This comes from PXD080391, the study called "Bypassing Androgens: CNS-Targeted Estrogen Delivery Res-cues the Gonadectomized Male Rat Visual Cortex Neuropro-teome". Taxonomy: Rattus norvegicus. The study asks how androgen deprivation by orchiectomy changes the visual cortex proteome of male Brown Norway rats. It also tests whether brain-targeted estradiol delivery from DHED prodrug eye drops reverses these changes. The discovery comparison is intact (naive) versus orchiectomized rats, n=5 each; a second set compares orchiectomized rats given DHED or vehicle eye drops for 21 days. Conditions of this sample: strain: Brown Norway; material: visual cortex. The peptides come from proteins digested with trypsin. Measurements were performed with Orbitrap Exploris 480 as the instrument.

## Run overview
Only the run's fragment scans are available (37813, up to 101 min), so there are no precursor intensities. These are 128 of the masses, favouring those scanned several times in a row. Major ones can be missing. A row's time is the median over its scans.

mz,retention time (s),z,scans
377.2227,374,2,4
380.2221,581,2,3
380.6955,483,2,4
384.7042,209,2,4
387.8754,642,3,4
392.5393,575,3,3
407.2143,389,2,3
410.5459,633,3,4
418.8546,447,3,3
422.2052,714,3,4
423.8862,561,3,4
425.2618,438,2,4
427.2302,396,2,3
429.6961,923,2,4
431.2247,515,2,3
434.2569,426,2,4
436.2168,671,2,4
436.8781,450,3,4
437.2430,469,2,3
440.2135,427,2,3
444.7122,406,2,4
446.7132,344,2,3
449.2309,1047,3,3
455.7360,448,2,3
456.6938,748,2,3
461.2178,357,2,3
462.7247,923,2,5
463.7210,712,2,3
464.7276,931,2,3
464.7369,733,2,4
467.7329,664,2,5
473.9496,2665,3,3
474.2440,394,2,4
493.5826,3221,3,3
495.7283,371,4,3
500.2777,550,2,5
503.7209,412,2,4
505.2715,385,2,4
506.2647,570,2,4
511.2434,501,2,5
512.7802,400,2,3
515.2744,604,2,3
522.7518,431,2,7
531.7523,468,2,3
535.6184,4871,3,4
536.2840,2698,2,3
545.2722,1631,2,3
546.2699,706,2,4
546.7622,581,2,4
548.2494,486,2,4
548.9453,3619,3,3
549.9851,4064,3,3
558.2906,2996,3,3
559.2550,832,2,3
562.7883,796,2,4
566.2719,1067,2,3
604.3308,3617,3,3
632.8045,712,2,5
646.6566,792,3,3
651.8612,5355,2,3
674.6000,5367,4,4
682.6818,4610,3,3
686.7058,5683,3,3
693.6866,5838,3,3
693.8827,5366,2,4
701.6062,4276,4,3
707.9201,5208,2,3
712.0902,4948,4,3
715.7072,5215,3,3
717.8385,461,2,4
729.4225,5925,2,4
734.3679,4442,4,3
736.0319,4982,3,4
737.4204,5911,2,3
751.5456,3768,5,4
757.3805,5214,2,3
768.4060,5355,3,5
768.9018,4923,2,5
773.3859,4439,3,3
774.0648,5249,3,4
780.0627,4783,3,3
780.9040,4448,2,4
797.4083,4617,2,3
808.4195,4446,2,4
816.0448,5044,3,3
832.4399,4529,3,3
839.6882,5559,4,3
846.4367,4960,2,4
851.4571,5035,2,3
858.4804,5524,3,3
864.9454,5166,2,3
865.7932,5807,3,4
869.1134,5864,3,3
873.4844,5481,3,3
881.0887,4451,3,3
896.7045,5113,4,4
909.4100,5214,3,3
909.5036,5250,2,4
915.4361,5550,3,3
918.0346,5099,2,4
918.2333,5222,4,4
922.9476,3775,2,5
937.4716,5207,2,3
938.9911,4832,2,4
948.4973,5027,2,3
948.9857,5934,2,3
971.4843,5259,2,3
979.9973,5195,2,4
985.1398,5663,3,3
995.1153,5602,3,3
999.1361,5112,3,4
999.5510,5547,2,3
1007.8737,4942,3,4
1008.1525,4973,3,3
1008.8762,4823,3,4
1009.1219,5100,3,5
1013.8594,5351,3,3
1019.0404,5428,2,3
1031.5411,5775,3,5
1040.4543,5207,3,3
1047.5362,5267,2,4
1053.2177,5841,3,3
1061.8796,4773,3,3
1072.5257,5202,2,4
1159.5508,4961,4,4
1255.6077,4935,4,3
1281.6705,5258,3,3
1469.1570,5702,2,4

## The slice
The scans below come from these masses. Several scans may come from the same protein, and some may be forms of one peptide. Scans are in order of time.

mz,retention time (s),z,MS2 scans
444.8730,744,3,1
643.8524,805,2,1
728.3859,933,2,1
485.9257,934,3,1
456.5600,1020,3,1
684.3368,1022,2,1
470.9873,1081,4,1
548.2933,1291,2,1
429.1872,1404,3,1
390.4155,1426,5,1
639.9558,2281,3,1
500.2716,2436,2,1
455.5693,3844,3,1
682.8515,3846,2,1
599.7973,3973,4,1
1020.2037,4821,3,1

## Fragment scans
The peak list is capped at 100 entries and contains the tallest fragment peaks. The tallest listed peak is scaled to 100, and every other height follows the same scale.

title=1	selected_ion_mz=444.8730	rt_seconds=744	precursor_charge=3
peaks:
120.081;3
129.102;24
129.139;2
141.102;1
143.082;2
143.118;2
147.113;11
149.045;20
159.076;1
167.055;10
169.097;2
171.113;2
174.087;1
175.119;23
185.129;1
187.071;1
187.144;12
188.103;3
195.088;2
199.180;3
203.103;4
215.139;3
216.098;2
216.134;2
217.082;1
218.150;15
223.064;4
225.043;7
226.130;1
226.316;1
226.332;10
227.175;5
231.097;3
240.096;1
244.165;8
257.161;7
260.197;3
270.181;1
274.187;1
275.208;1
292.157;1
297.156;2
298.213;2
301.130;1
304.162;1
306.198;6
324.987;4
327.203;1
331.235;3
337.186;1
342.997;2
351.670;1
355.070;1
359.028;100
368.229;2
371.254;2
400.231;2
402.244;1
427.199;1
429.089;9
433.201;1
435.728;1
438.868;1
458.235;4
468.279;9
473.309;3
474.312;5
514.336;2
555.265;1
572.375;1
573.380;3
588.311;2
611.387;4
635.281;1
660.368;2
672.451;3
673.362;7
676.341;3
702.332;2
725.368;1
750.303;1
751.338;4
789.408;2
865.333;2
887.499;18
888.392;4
Match: TRFDDDDHRR - 0.90
From: Lupus La protein homolog (Ssb, P38656)
Fragment assignments: 120.081 is immonium F; 175.119 is y1; 226.130 is y3-17^2+; 292.157 is y4^2+; 438.868 is parent-18^3+; 468.279 is y3; 635.281 is b5; 750.303 is b6; 865.333 is b7

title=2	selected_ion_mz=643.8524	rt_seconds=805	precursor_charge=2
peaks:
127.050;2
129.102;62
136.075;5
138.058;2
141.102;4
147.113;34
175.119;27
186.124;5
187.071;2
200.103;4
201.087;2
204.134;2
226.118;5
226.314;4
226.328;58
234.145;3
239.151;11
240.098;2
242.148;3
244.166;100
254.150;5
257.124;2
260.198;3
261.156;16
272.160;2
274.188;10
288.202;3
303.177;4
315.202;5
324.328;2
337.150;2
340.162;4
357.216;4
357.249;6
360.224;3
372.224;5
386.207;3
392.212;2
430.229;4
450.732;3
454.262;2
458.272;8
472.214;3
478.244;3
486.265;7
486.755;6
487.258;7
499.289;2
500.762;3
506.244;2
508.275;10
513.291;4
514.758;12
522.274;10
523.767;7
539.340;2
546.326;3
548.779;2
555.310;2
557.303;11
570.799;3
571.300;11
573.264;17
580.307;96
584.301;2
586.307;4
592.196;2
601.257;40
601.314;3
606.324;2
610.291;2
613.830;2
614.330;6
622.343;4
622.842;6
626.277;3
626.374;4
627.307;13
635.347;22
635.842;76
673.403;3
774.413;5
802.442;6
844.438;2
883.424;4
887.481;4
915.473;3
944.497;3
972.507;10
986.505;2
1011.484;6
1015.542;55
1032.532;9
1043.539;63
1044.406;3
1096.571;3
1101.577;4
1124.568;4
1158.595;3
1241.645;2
Match: GKGNRPAYAGAPK - 0.99
From: Lupus La protein homolog (Ssb, P38656)
Fragment assignments: 129.102 is y1-18; 136.075 is immonium Y; 147.113 is y1; 186.124 is b2; 200.103 is int(AGA); 226.118 is b3-17; 244.166 is y2; 315.202 is y3; 340.162 is b4-17; 372.224 is y4; 478.244 is b10-17^2+; 486.755 is b10^2+; 513.291 is b5; 522.274 is b11^2+; 570.799 is b12^2+; 606.324 is y6; 774.413 is y8; 844.438 is b8; 887.481 is a9; 915.473 is b9; 972.507 is b10; 1015.542 is a11; 1043.539 is b11; 1101.577 is y11

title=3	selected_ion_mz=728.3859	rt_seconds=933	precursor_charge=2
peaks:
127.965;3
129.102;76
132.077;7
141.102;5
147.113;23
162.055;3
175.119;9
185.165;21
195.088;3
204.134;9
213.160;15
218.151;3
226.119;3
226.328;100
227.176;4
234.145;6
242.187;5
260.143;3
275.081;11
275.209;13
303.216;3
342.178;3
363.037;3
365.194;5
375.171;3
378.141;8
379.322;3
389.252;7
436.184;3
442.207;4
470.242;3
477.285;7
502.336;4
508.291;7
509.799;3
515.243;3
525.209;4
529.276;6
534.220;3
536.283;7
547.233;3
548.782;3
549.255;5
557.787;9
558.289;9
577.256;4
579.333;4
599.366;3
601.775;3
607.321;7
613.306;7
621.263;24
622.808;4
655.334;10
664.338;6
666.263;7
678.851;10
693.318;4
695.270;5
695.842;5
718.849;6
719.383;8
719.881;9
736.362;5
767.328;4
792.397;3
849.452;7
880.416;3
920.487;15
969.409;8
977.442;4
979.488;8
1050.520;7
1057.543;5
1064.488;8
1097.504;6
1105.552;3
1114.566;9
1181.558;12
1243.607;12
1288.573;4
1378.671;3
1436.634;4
Match: VLEGHAEKDAMKK - 0.99
From: Lupus La protein homolog (Ssb, P38656)
Fragment assignments: 129.102 is y1-18; 147.113 is y1; 185.165 is a2; 213.160 is b2; 275.209 is y2; 477.285 is y4; 508.291 is a5; 529.276 is y9^2+; 536.283 is b5; 548.782 is y10-18^2+; 557.787 is y10^2+; 558.289 is y10^2+ isotope; 607.321 is b6; 613.306 is y11-18^2+; 655.334 is b12^2+; 678.851 is y12^2+; 719.383 is parent-18^2+; 719.881 is parent-18^2+ isotope; 736.362 is b7; 849.452 is y7; 920.487 is y8; 979.488 is b9; 1050.520 is b10; 1057.543 is y9; 1114.566 is y10; 1181.558 is b11; 1243.607 is y11

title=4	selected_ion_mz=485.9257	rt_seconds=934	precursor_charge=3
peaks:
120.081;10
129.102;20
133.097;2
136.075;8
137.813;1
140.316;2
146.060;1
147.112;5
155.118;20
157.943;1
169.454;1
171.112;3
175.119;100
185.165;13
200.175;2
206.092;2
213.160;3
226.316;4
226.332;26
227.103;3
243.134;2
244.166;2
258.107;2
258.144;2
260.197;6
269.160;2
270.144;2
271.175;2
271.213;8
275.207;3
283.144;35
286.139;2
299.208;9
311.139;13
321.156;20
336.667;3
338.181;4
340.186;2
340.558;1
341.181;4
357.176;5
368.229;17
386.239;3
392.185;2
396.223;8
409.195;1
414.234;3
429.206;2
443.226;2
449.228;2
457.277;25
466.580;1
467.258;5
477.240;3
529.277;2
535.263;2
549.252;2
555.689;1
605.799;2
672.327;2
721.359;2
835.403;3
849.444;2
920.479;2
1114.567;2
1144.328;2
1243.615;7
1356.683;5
The same neutral mass as scan 3, in a different charge state and at about the same time. The peaks in common include scan 3's b2, y1, y2, y7, y8, y9^2+, y10 and y11.
Match: VLEGHAEKDAMKK - 0.90
From: Lupus La protein homolog (Ssb, P38656)
Fragment assignments: 129.102 is y1-18; 147.112 is y1; 185.165 is a2; 213.160 is b2; 275.207 is y2; 529.277 is y9^2+; 849.444 is y7; 920.479 is y8; 1114.567 is y10; 1243.615 is y11; 1356.683 is y12

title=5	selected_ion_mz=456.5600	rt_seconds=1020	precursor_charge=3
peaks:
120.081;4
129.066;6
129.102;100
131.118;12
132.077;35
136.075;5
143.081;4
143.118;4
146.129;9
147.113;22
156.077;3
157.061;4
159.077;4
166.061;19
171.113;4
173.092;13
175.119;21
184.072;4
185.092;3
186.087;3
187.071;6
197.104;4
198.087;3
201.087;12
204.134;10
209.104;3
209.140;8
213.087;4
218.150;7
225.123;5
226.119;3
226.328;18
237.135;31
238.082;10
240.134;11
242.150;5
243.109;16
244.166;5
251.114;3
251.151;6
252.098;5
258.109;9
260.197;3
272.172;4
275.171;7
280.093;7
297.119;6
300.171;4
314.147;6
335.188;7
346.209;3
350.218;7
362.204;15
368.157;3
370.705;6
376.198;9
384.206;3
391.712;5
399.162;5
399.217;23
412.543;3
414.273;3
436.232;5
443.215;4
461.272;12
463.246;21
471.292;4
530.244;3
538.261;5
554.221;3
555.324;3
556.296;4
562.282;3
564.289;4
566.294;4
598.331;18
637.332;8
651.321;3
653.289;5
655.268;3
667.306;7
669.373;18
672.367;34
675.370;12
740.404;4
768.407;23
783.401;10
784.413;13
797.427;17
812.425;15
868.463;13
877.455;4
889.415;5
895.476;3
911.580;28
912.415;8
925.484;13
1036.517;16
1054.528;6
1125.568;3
Match: NQAEGAGAAHVSAGK - 0.99
From: Enhancer trap locus 4 (Etl4, A0A8I6GEH8)
Fragment assignments: 129.102 is y1-18; 147.113 is y1; 173.092 is y4-17^2+; 186.087 is int(GAG); 204.134 is y2; 243.109 is b2; 258.109 is int(AEG); 275.171 is y3; 297.119 is b3-17; 314.147 is b3; 335.188 is y7^2+; 362.204 is y4; 370.705 is y8^2+; 399.217 is y9^2+; 461.272 is y5; 463.246 is y11^2+; 554.221 is b6-17; 598.331 is y6; 669.373 is y7; 740.404 is y8; 797.427 is y9; 868.463 is y10; 925.484 is y11; 1036.517 is y12-18; 1054.528 is y12; 1125.568 is y13

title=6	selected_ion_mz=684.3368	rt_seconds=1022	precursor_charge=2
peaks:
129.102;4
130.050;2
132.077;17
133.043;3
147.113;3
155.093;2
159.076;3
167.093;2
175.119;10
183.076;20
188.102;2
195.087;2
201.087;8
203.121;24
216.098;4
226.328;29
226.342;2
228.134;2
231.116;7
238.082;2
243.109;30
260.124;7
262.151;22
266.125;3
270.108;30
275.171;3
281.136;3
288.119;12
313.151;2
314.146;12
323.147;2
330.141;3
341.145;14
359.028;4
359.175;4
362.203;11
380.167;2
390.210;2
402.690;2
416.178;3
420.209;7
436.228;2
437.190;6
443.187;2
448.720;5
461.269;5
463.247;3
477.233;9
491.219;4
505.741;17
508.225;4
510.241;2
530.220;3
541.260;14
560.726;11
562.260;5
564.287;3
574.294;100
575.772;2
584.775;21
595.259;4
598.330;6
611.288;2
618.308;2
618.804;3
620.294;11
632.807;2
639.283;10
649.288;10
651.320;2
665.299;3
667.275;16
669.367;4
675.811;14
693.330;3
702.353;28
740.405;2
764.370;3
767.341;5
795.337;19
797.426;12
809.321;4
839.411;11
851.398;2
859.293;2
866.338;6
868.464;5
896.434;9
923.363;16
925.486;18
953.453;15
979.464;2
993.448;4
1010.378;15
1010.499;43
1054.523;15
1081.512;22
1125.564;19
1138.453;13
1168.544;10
Same neutral mass as scan 5, at another charge and at about the same time. Recurring here: scan 5's y7, y8, y9, y10, y11, y11^2+, y12 and y13.
Match: NQAEGAGAAHVSAGK - 0.99
From: Enhancer trap locus 4 (Etl4, A0A8I6GEH8)
Fragment assignments: 129.102 is y1-18; 147.113 is y1; 243.109 is b2; 275.171 is y3; 314.146 is b3; 362.203 is y4; 390.210 is y9-18^2+; 443.187 is b4; 461.269 is y5; 463.247 is y11^2+; 598.330 is y6; 611.288 is b14^2+; 618.308 is y14-18^2+; 618.804 is y14-17^2+; 669.367 is y7; 740.405 is y8; 797.426 is y9; 868.464 is y10; 925.486 is y11; 1054.523 is y12; 1125.564 is y13
Another precursor seems to contribute: MVQSGGC[Carbamidomethyl]SANDSR, charge 2, m/z 684.79; its peaks: 175.119 is y1; 231.116 is b2; 262.151 is y2; 359.175 is b3; 491.219 is y4; 562.260 is y5; 649.288 is y6; 809.321 is y7; 866.338 is y8; 923.363 is y9; 1138.453 is y11

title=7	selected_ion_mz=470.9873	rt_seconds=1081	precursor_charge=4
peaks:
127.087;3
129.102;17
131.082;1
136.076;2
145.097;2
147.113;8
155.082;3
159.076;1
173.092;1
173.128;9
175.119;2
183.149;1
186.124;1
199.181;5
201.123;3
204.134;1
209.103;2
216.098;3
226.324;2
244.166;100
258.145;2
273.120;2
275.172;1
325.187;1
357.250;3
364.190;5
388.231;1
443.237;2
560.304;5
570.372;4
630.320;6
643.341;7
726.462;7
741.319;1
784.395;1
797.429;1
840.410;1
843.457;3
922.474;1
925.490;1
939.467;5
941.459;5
Relative to scan 6, this peptide measures about 513.26 Da heavier. Recurring here: that scan's y1, y3, y9 and y11.
Match: ATANRNQAEGAGAAHVSAGK - 0.90
From: Enhancer trap locus 4 (Etl4, A0A8I6GEH8)
Fragment assignments: 129.102 is y1-18; 145.097 is a2; 147.113 is y1; 155.082 is b2-18; 173.092 is b2; 186.124 is y2-18; 204.134 is y2; 258.145 is y3-17; 275.172 is y3; 797.429 is y9; 925.490 is y11

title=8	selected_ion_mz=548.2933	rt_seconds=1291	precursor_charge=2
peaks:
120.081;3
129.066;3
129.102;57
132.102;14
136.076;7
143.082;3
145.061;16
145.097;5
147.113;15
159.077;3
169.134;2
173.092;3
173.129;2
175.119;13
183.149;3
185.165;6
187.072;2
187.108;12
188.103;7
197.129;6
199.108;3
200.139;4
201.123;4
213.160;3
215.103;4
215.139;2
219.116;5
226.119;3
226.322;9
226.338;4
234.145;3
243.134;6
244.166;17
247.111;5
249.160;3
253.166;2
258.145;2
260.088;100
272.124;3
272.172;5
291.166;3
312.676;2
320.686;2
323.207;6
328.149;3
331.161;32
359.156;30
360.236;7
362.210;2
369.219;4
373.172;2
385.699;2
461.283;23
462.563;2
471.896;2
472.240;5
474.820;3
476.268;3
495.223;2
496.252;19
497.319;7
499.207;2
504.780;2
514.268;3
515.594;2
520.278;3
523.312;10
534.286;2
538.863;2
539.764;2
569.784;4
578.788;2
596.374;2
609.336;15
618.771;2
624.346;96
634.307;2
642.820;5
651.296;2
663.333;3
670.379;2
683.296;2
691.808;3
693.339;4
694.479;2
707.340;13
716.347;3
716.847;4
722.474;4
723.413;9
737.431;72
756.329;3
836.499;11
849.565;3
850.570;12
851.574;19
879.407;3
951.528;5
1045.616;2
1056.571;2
Match: SGDVIYTGRK - 0.99
From: Enhancer trap locus 4 (Etl4, A0A8I6GEH8)
Fragment assignments: 129.102 is y1-18; 136.076 is immonium Y; 145.061 is b2; 147.113 is y1; 159.077 is int(TG); 185.165 is int(VI-28); 187.108 is int(DV-28); 213.160 is int(VI); 215.103 is int(DV); 260.088 is b3; 272.124 is int(GDV); 312.676 is y5^2+; 331.161 is a4; 359.156 is b4; 360.236 is y3; 369.219 is y6^2+; 461.283 is y4; 472.240 is b5; 476.268 is y8^2+; 504.780 is y9^2+; 624.346 is y5; 737.431 is y6; 836.499 is y7; 951.528 is y8
Another precursor seems to contribute: LSAKPVPPKPEPKPR, charge 3, m/z 547.67; its peaks: 175.119 is y1; 201.123 is b2; 272.172 is y2; 497.319 is y4; 596.374 is b6; 723.413 is y6; 1045.616 is y9

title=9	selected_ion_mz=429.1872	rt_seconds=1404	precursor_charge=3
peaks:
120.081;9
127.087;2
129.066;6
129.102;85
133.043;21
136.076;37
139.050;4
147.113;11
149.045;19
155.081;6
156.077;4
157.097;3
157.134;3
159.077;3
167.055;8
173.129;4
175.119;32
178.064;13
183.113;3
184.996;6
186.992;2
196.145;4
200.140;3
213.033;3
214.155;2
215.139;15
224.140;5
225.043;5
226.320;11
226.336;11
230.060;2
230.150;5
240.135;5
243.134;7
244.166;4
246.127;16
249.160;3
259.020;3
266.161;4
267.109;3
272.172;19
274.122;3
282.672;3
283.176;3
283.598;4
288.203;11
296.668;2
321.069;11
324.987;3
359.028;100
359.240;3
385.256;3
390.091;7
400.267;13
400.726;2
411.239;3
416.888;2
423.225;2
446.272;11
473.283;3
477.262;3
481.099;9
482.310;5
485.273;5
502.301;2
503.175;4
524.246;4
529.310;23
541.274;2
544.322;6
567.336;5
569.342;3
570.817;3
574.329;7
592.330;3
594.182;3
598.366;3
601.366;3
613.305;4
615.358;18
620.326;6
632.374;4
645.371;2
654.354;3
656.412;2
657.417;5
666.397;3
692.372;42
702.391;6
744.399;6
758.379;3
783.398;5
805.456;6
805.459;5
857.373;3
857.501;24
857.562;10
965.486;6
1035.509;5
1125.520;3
Match: C[Carbamidomethyl]C[Carbamidomethyl]C[Carbamidomethyl]IYEKPR - 0.99
From: E3 ubiquitin-protein ligase PPP1R11 (Ppp1r11, Q6MFY6)
Fragment assignments: 133.043 is a1; 136.076 is immonium Y; 175.119 is y1; 272.172 is y2; 321.069 is b2; 400.267 is y3; 481.099 is b3; 529.310 is y4; 594.182 is b4; 692.372 is y5; 805.456 is y6; 965.486 is y7; 1125.520 is y8
Another precursor seems to contribute: TKTPGPGAQSALR, charge 3, m/z 428.57; its peaks: 230.150 is b2; 288.203 is y2; 359.240 is y3; 446.272 is y4; 485.273 is b5; 574.329 is y5; 645.371 is y6; 702.391 is y7

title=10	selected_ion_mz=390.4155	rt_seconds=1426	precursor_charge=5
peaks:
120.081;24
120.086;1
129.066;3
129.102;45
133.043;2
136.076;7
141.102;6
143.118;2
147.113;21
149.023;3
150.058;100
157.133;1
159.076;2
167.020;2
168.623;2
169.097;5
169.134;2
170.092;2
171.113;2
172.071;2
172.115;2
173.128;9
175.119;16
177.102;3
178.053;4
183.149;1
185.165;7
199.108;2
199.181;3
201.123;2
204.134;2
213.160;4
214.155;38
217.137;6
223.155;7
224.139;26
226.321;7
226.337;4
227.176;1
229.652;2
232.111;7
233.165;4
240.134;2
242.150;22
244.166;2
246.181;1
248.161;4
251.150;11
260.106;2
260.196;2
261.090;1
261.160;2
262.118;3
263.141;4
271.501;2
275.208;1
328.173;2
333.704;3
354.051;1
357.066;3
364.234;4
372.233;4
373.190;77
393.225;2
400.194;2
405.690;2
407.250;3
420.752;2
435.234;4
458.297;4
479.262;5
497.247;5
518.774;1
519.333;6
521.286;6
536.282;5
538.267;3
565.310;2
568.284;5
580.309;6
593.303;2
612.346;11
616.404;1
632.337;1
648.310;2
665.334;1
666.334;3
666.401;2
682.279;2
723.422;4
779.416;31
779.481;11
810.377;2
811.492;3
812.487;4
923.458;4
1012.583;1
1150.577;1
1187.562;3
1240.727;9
Match: HLLDNDGKDKPEKPLTK - 0.90
From: Calpastatin (Cast, P27321)
Fragment assignments: 129.102 is y1-18; 147.113 is y1; 223.155 is a2; 229.652 is y4^2+; 240.134 is b4^2+; 248.161 is y2; 251.150 is b2; 271.501 is y7^3+; 364.234 is b3; 458.297 is y4; 479.262 is b4; 565.310 is a5; 593.303 is b5; 812.487 is y7; 1240.727 is y11

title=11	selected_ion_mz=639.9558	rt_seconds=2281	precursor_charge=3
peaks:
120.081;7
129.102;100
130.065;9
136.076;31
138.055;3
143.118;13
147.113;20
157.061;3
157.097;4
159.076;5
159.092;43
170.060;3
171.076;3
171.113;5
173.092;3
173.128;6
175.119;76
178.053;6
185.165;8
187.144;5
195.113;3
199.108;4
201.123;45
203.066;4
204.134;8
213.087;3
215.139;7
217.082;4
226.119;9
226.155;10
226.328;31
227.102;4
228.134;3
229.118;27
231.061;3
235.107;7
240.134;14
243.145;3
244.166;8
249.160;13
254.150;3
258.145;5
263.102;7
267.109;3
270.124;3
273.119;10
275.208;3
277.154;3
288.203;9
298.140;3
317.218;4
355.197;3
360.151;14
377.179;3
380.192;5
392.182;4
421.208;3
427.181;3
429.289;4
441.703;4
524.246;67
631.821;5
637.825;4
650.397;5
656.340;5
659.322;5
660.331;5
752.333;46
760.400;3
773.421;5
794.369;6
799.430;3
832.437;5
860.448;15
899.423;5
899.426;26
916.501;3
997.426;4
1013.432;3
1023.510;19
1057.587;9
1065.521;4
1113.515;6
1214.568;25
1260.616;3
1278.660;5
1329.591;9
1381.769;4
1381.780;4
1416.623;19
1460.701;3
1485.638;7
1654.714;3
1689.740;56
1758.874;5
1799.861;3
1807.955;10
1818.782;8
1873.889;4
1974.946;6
Match: VEWSSDTVDNEHMGRR - 0.99
From: E3 ubiquitin-protein ligase PPP1R11 (Ppp1r11, Q6MFY6)
Fragment assignments: 159.092 is immonium W; 175.119 is y1; 201.123 is a2; 229.118 is b2; 441.703 is y7-17^2+; 656.340 is y5; 752.333 is y13^2+; 899.426 is y7; 997.426 is y8-17; 1113.515 is y9; 1214.568 is y10; 1329.591 is y11; 1416.623 is y12; 1485.638 is y13-18; 1689.740 is y14; 1818.782 is y15

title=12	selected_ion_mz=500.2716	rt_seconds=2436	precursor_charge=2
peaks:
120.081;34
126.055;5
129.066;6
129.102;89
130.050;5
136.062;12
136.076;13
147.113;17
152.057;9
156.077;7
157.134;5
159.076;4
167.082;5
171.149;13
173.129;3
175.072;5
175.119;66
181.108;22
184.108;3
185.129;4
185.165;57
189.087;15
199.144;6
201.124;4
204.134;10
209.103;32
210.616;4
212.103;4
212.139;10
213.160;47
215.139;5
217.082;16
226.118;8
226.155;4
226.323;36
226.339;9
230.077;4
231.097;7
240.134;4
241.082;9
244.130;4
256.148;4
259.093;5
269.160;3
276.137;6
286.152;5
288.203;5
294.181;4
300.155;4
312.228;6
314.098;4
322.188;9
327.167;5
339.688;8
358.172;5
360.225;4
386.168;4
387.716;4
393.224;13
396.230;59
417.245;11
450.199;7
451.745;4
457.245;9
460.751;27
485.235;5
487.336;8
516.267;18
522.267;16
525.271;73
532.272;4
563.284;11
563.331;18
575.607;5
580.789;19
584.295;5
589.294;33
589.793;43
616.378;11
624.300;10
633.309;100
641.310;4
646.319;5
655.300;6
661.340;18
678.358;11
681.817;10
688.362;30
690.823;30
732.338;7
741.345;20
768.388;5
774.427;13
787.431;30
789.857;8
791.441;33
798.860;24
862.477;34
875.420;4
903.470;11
Match: HALDFIQR - 0.99
From: Aspartoacylase (Aspa, Q9R1T5)
Fragment assignments: 120.081 is immonium F; 175.119 is y1; 181.108 is a2; 209.103 is b2; 286.152 is y2-17; 300.155 is int(ALD); 322.188 is b3; 387.716 is y6-17^2+; 396.230 is y6^2+; 563.331 is y4; 678.358 is y5; 791.441 is y6; 862.477 is y7
Another precursor seems to contribute: LVVVGDGGVGK, charge 2, m/z 500.29; its peaks: 147.113 is y1; 204.134 is y2; 213.160 is b2; 312.228 is b3; 360.225 is y4; 417.245 is y5; 532.272 is y6; 589.294 is y7; 688.362 is y8; 787.431 is y9

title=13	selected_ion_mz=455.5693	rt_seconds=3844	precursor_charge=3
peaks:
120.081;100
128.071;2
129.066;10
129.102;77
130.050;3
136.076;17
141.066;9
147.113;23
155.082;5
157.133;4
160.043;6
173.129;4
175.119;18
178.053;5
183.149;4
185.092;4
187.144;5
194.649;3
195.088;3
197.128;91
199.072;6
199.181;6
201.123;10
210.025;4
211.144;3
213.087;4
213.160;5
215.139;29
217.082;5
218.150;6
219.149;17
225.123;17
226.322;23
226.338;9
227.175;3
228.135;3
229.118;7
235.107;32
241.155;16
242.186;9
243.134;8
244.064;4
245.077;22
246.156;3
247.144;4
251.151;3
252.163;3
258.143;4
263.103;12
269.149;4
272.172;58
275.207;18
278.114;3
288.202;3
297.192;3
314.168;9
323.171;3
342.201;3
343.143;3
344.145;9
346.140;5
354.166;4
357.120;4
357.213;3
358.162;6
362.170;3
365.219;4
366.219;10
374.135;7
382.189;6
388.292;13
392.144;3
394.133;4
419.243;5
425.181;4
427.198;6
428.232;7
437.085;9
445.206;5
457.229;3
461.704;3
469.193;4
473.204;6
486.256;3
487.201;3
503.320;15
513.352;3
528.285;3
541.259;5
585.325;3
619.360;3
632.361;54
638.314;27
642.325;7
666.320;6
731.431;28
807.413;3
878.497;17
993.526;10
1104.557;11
Match: ELEDFVEDLKK - 0.99
From: Enhancer trap locus 4 (Etl4, A0A8I6GEH8)
Fragment assignments: 120.081 is immonium F; 129.102 is y1-18; 147.113 is y1; 194.649 is y3^2+; 215.139 is a2; 225.123 is b2-18; 243.134 is b2; 252.163 is y4^2+; 275.207 is y2; 344.145 is int(VED); 354.166 is b3-18; 357.213 is y6-18^2+; 358.162 is int(LED); 362.170 is int(DFV); 366.219 is y6^2+; 374.135 is int(EDF-18); 388.292 is y3; 392.144 is int(EDF); 457.229 is int(VEDL); 469.193 is b4-18; 486.256 is int(EDLK); 487.201 is b4; 503.320 is y4; 632.361 is y5; 731.431 is y6; 878.497 is y7; 993.526 is y8; 1104.557 is y9-18

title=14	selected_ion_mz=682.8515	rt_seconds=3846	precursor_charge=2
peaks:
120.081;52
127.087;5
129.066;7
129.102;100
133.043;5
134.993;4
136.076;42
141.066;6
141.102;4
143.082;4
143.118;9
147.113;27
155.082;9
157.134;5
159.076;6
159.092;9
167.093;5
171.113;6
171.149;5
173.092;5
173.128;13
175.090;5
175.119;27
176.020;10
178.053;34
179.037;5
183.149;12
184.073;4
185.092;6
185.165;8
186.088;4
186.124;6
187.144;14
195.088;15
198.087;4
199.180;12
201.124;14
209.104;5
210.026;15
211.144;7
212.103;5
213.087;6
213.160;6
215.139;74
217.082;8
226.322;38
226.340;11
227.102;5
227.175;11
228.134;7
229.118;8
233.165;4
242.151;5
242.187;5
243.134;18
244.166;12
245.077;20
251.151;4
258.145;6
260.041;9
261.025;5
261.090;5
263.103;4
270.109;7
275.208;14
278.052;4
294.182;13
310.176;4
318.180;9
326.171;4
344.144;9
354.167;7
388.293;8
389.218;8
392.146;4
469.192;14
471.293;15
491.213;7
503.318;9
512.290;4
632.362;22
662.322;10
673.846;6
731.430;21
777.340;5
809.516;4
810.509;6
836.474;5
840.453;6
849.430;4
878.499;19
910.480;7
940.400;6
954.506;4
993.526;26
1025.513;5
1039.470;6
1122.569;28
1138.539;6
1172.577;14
Same neutral mass as scan 13, at another charge and at about the same time. Recurring here: scan 13's y1, y2, y3, y4, y5, y6, y7 and y8.
Match: ELEDFVEDLKK - 0.99
From: Enhancer trap locus 4 (Etl4, A0A8I6GEH8)
Fragment assignments: 120.081 is immonium F; 129.102 is y1-18; 147.113 is y1; 215.139 is a2; 243.134 is b2; 275.208 is y2; 344.144 is int(VED); 354.167 is b3-18; 388.293 is y3; 392.146 is int(EDF); 469.192 is b4-18; 491.213 is int(EDFV); 503.318 is y4; 632.362 is y5; 673.846 is parent-18^2+; 731.430 is y6; 878.499 is y7; 993.526 is y8; 1122.569 is y9

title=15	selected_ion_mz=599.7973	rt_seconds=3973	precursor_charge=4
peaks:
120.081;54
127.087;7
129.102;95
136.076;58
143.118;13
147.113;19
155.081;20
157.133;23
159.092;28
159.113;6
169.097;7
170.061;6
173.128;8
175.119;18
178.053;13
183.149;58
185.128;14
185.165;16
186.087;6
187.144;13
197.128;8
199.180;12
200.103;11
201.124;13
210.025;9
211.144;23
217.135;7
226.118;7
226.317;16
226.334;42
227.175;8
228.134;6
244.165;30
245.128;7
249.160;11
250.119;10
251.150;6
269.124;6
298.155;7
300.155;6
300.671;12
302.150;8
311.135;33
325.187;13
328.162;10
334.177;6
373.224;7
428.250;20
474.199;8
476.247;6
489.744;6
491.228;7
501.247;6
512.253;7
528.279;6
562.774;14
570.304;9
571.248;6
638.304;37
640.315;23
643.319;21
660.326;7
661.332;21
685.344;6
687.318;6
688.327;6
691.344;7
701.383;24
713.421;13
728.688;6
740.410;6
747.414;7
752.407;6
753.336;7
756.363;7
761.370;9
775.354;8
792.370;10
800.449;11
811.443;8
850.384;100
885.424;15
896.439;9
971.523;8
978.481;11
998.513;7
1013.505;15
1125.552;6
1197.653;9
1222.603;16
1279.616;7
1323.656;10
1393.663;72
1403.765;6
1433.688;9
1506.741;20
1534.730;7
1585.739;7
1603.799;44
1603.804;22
Match: unknown

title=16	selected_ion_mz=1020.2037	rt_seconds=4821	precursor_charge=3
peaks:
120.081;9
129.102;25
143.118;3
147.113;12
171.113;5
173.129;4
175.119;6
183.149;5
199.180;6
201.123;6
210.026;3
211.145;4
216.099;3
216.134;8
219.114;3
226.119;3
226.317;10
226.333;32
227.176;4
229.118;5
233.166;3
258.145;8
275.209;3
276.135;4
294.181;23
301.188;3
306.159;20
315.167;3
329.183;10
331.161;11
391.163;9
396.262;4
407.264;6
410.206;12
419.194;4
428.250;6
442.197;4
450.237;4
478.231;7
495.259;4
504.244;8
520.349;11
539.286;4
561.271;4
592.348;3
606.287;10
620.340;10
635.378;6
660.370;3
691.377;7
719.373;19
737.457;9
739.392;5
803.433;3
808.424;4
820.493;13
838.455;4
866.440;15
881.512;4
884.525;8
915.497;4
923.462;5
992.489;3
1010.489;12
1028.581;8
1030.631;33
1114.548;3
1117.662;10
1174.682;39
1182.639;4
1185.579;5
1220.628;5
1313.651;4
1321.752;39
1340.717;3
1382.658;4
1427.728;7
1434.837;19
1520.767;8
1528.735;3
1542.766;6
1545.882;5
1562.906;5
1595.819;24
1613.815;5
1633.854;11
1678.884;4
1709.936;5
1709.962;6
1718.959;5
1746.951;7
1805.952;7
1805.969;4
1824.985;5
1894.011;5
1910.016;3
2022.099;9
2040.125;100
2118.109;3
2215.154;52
Match: SLGAVESSLPPSQPLPAGTSPIHTSLLDMR - 0.90
From: Enhancer trap locus 4 (Etl4, A0A8I6GEH8)
Fragment assignments: 173.129 is a2; 175.119 is y1; 201.123 is b2; 258.145 is b3; 301.188 is a4; 306.159 is y2; 329.183 is b4; 428.250 is b5; 539.286 is b6-18; 1182.639 is y10; 1427.728 is y13; 1595.819 is y15; 1805.952 is y17; 2118.109 is y20; 2215.154 is y21
Another precursor seems to contribute: SKDFQLFGSPLGKDLLFK, charge 2, m/z 1020.57; its peaks: 147.113 is y1; 216.134 is b2; 294.181 is y2; 331.161 is b3; 407.264 is y3; 478.231 is b4; 520.349 is y4; 606.287 is b5; 635.378 is y5; 719.373 is b6; 820.493 is y7; 866.440 is b7; 923.462 is b8; 1010.489 is b9; 1030.631 is y9; 1117.662 is y10; 1174.682 is y11; 1220.628 is b11; 1321.752 is y12; 1434.837 is y13; 1520.767 is b14; 1633.854 is b15; 1709.962 is y15; 1746.951 is b16; 1824.985 is y16; 1894.011 is b17

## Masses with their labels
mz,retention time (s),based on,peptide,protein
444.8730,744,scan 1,TRFDDDDHRR,Ssb
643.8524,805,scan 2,GKGNRPAYAGAPK,Ssb
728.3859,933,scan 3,VLEGHAEKDAMKK,Ssb
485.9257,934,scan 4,VLEGHAEKDAMKK,Ssb
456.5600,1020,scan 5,NQAEGAGAAHVSAGK,Etl4
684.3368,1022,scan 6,NQAEGAGAAHVSAGK,Etl4
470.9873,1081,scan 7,ATANRNQAEGAGAAHVSAGK,Etl4
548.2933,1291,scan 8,SGDVIYTGRK,Etl4
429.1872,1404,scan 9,C[Carbamidomethyl]C[Carbamidomethyl]C[Carbamidomethyl]IYEKPR,Ppp1r11
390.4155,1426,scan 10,HLLDNDGKDKPEKPLTK,Cast
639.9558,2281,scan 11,VEWSSDTVDNEHMGRR,Ppp1r11
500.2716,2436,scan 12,HALDFIQR,Aspa
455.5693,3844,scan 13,ELEDFVEDLKK,Etl4
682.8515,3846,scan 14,ELEDFVEDLKK,Etl4
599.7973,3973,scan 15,unlabelled,-
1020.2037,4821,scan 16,SLGAVESSLPPSQPLPAGTSPIHTSLLDMR,Etl4

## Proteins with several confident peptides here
- Scans 1, 2, 3 and 4: 3 peptides of Lupus La protein homolog (Ssb, P38656). These scans cover residues 304-316, 355-367 and 377-386 of its 415 residues.
- Scans 5, 6, 7, 8, 13, 14 and 16: 5 peptides of Enhancer trap locus 4 (Etl4, A0A8I6GEH8). These scans cover residues 653-702, 779-789 and 1122-1131 of its 1992 residues.
- Scans 9 and 11: 2 peptides of E3 ubiquitin-protein ligase PPP1R11 (Ppp1r11, Q6MFY6). These scans cover residues 42-57 and 61-69 of its 127 residues.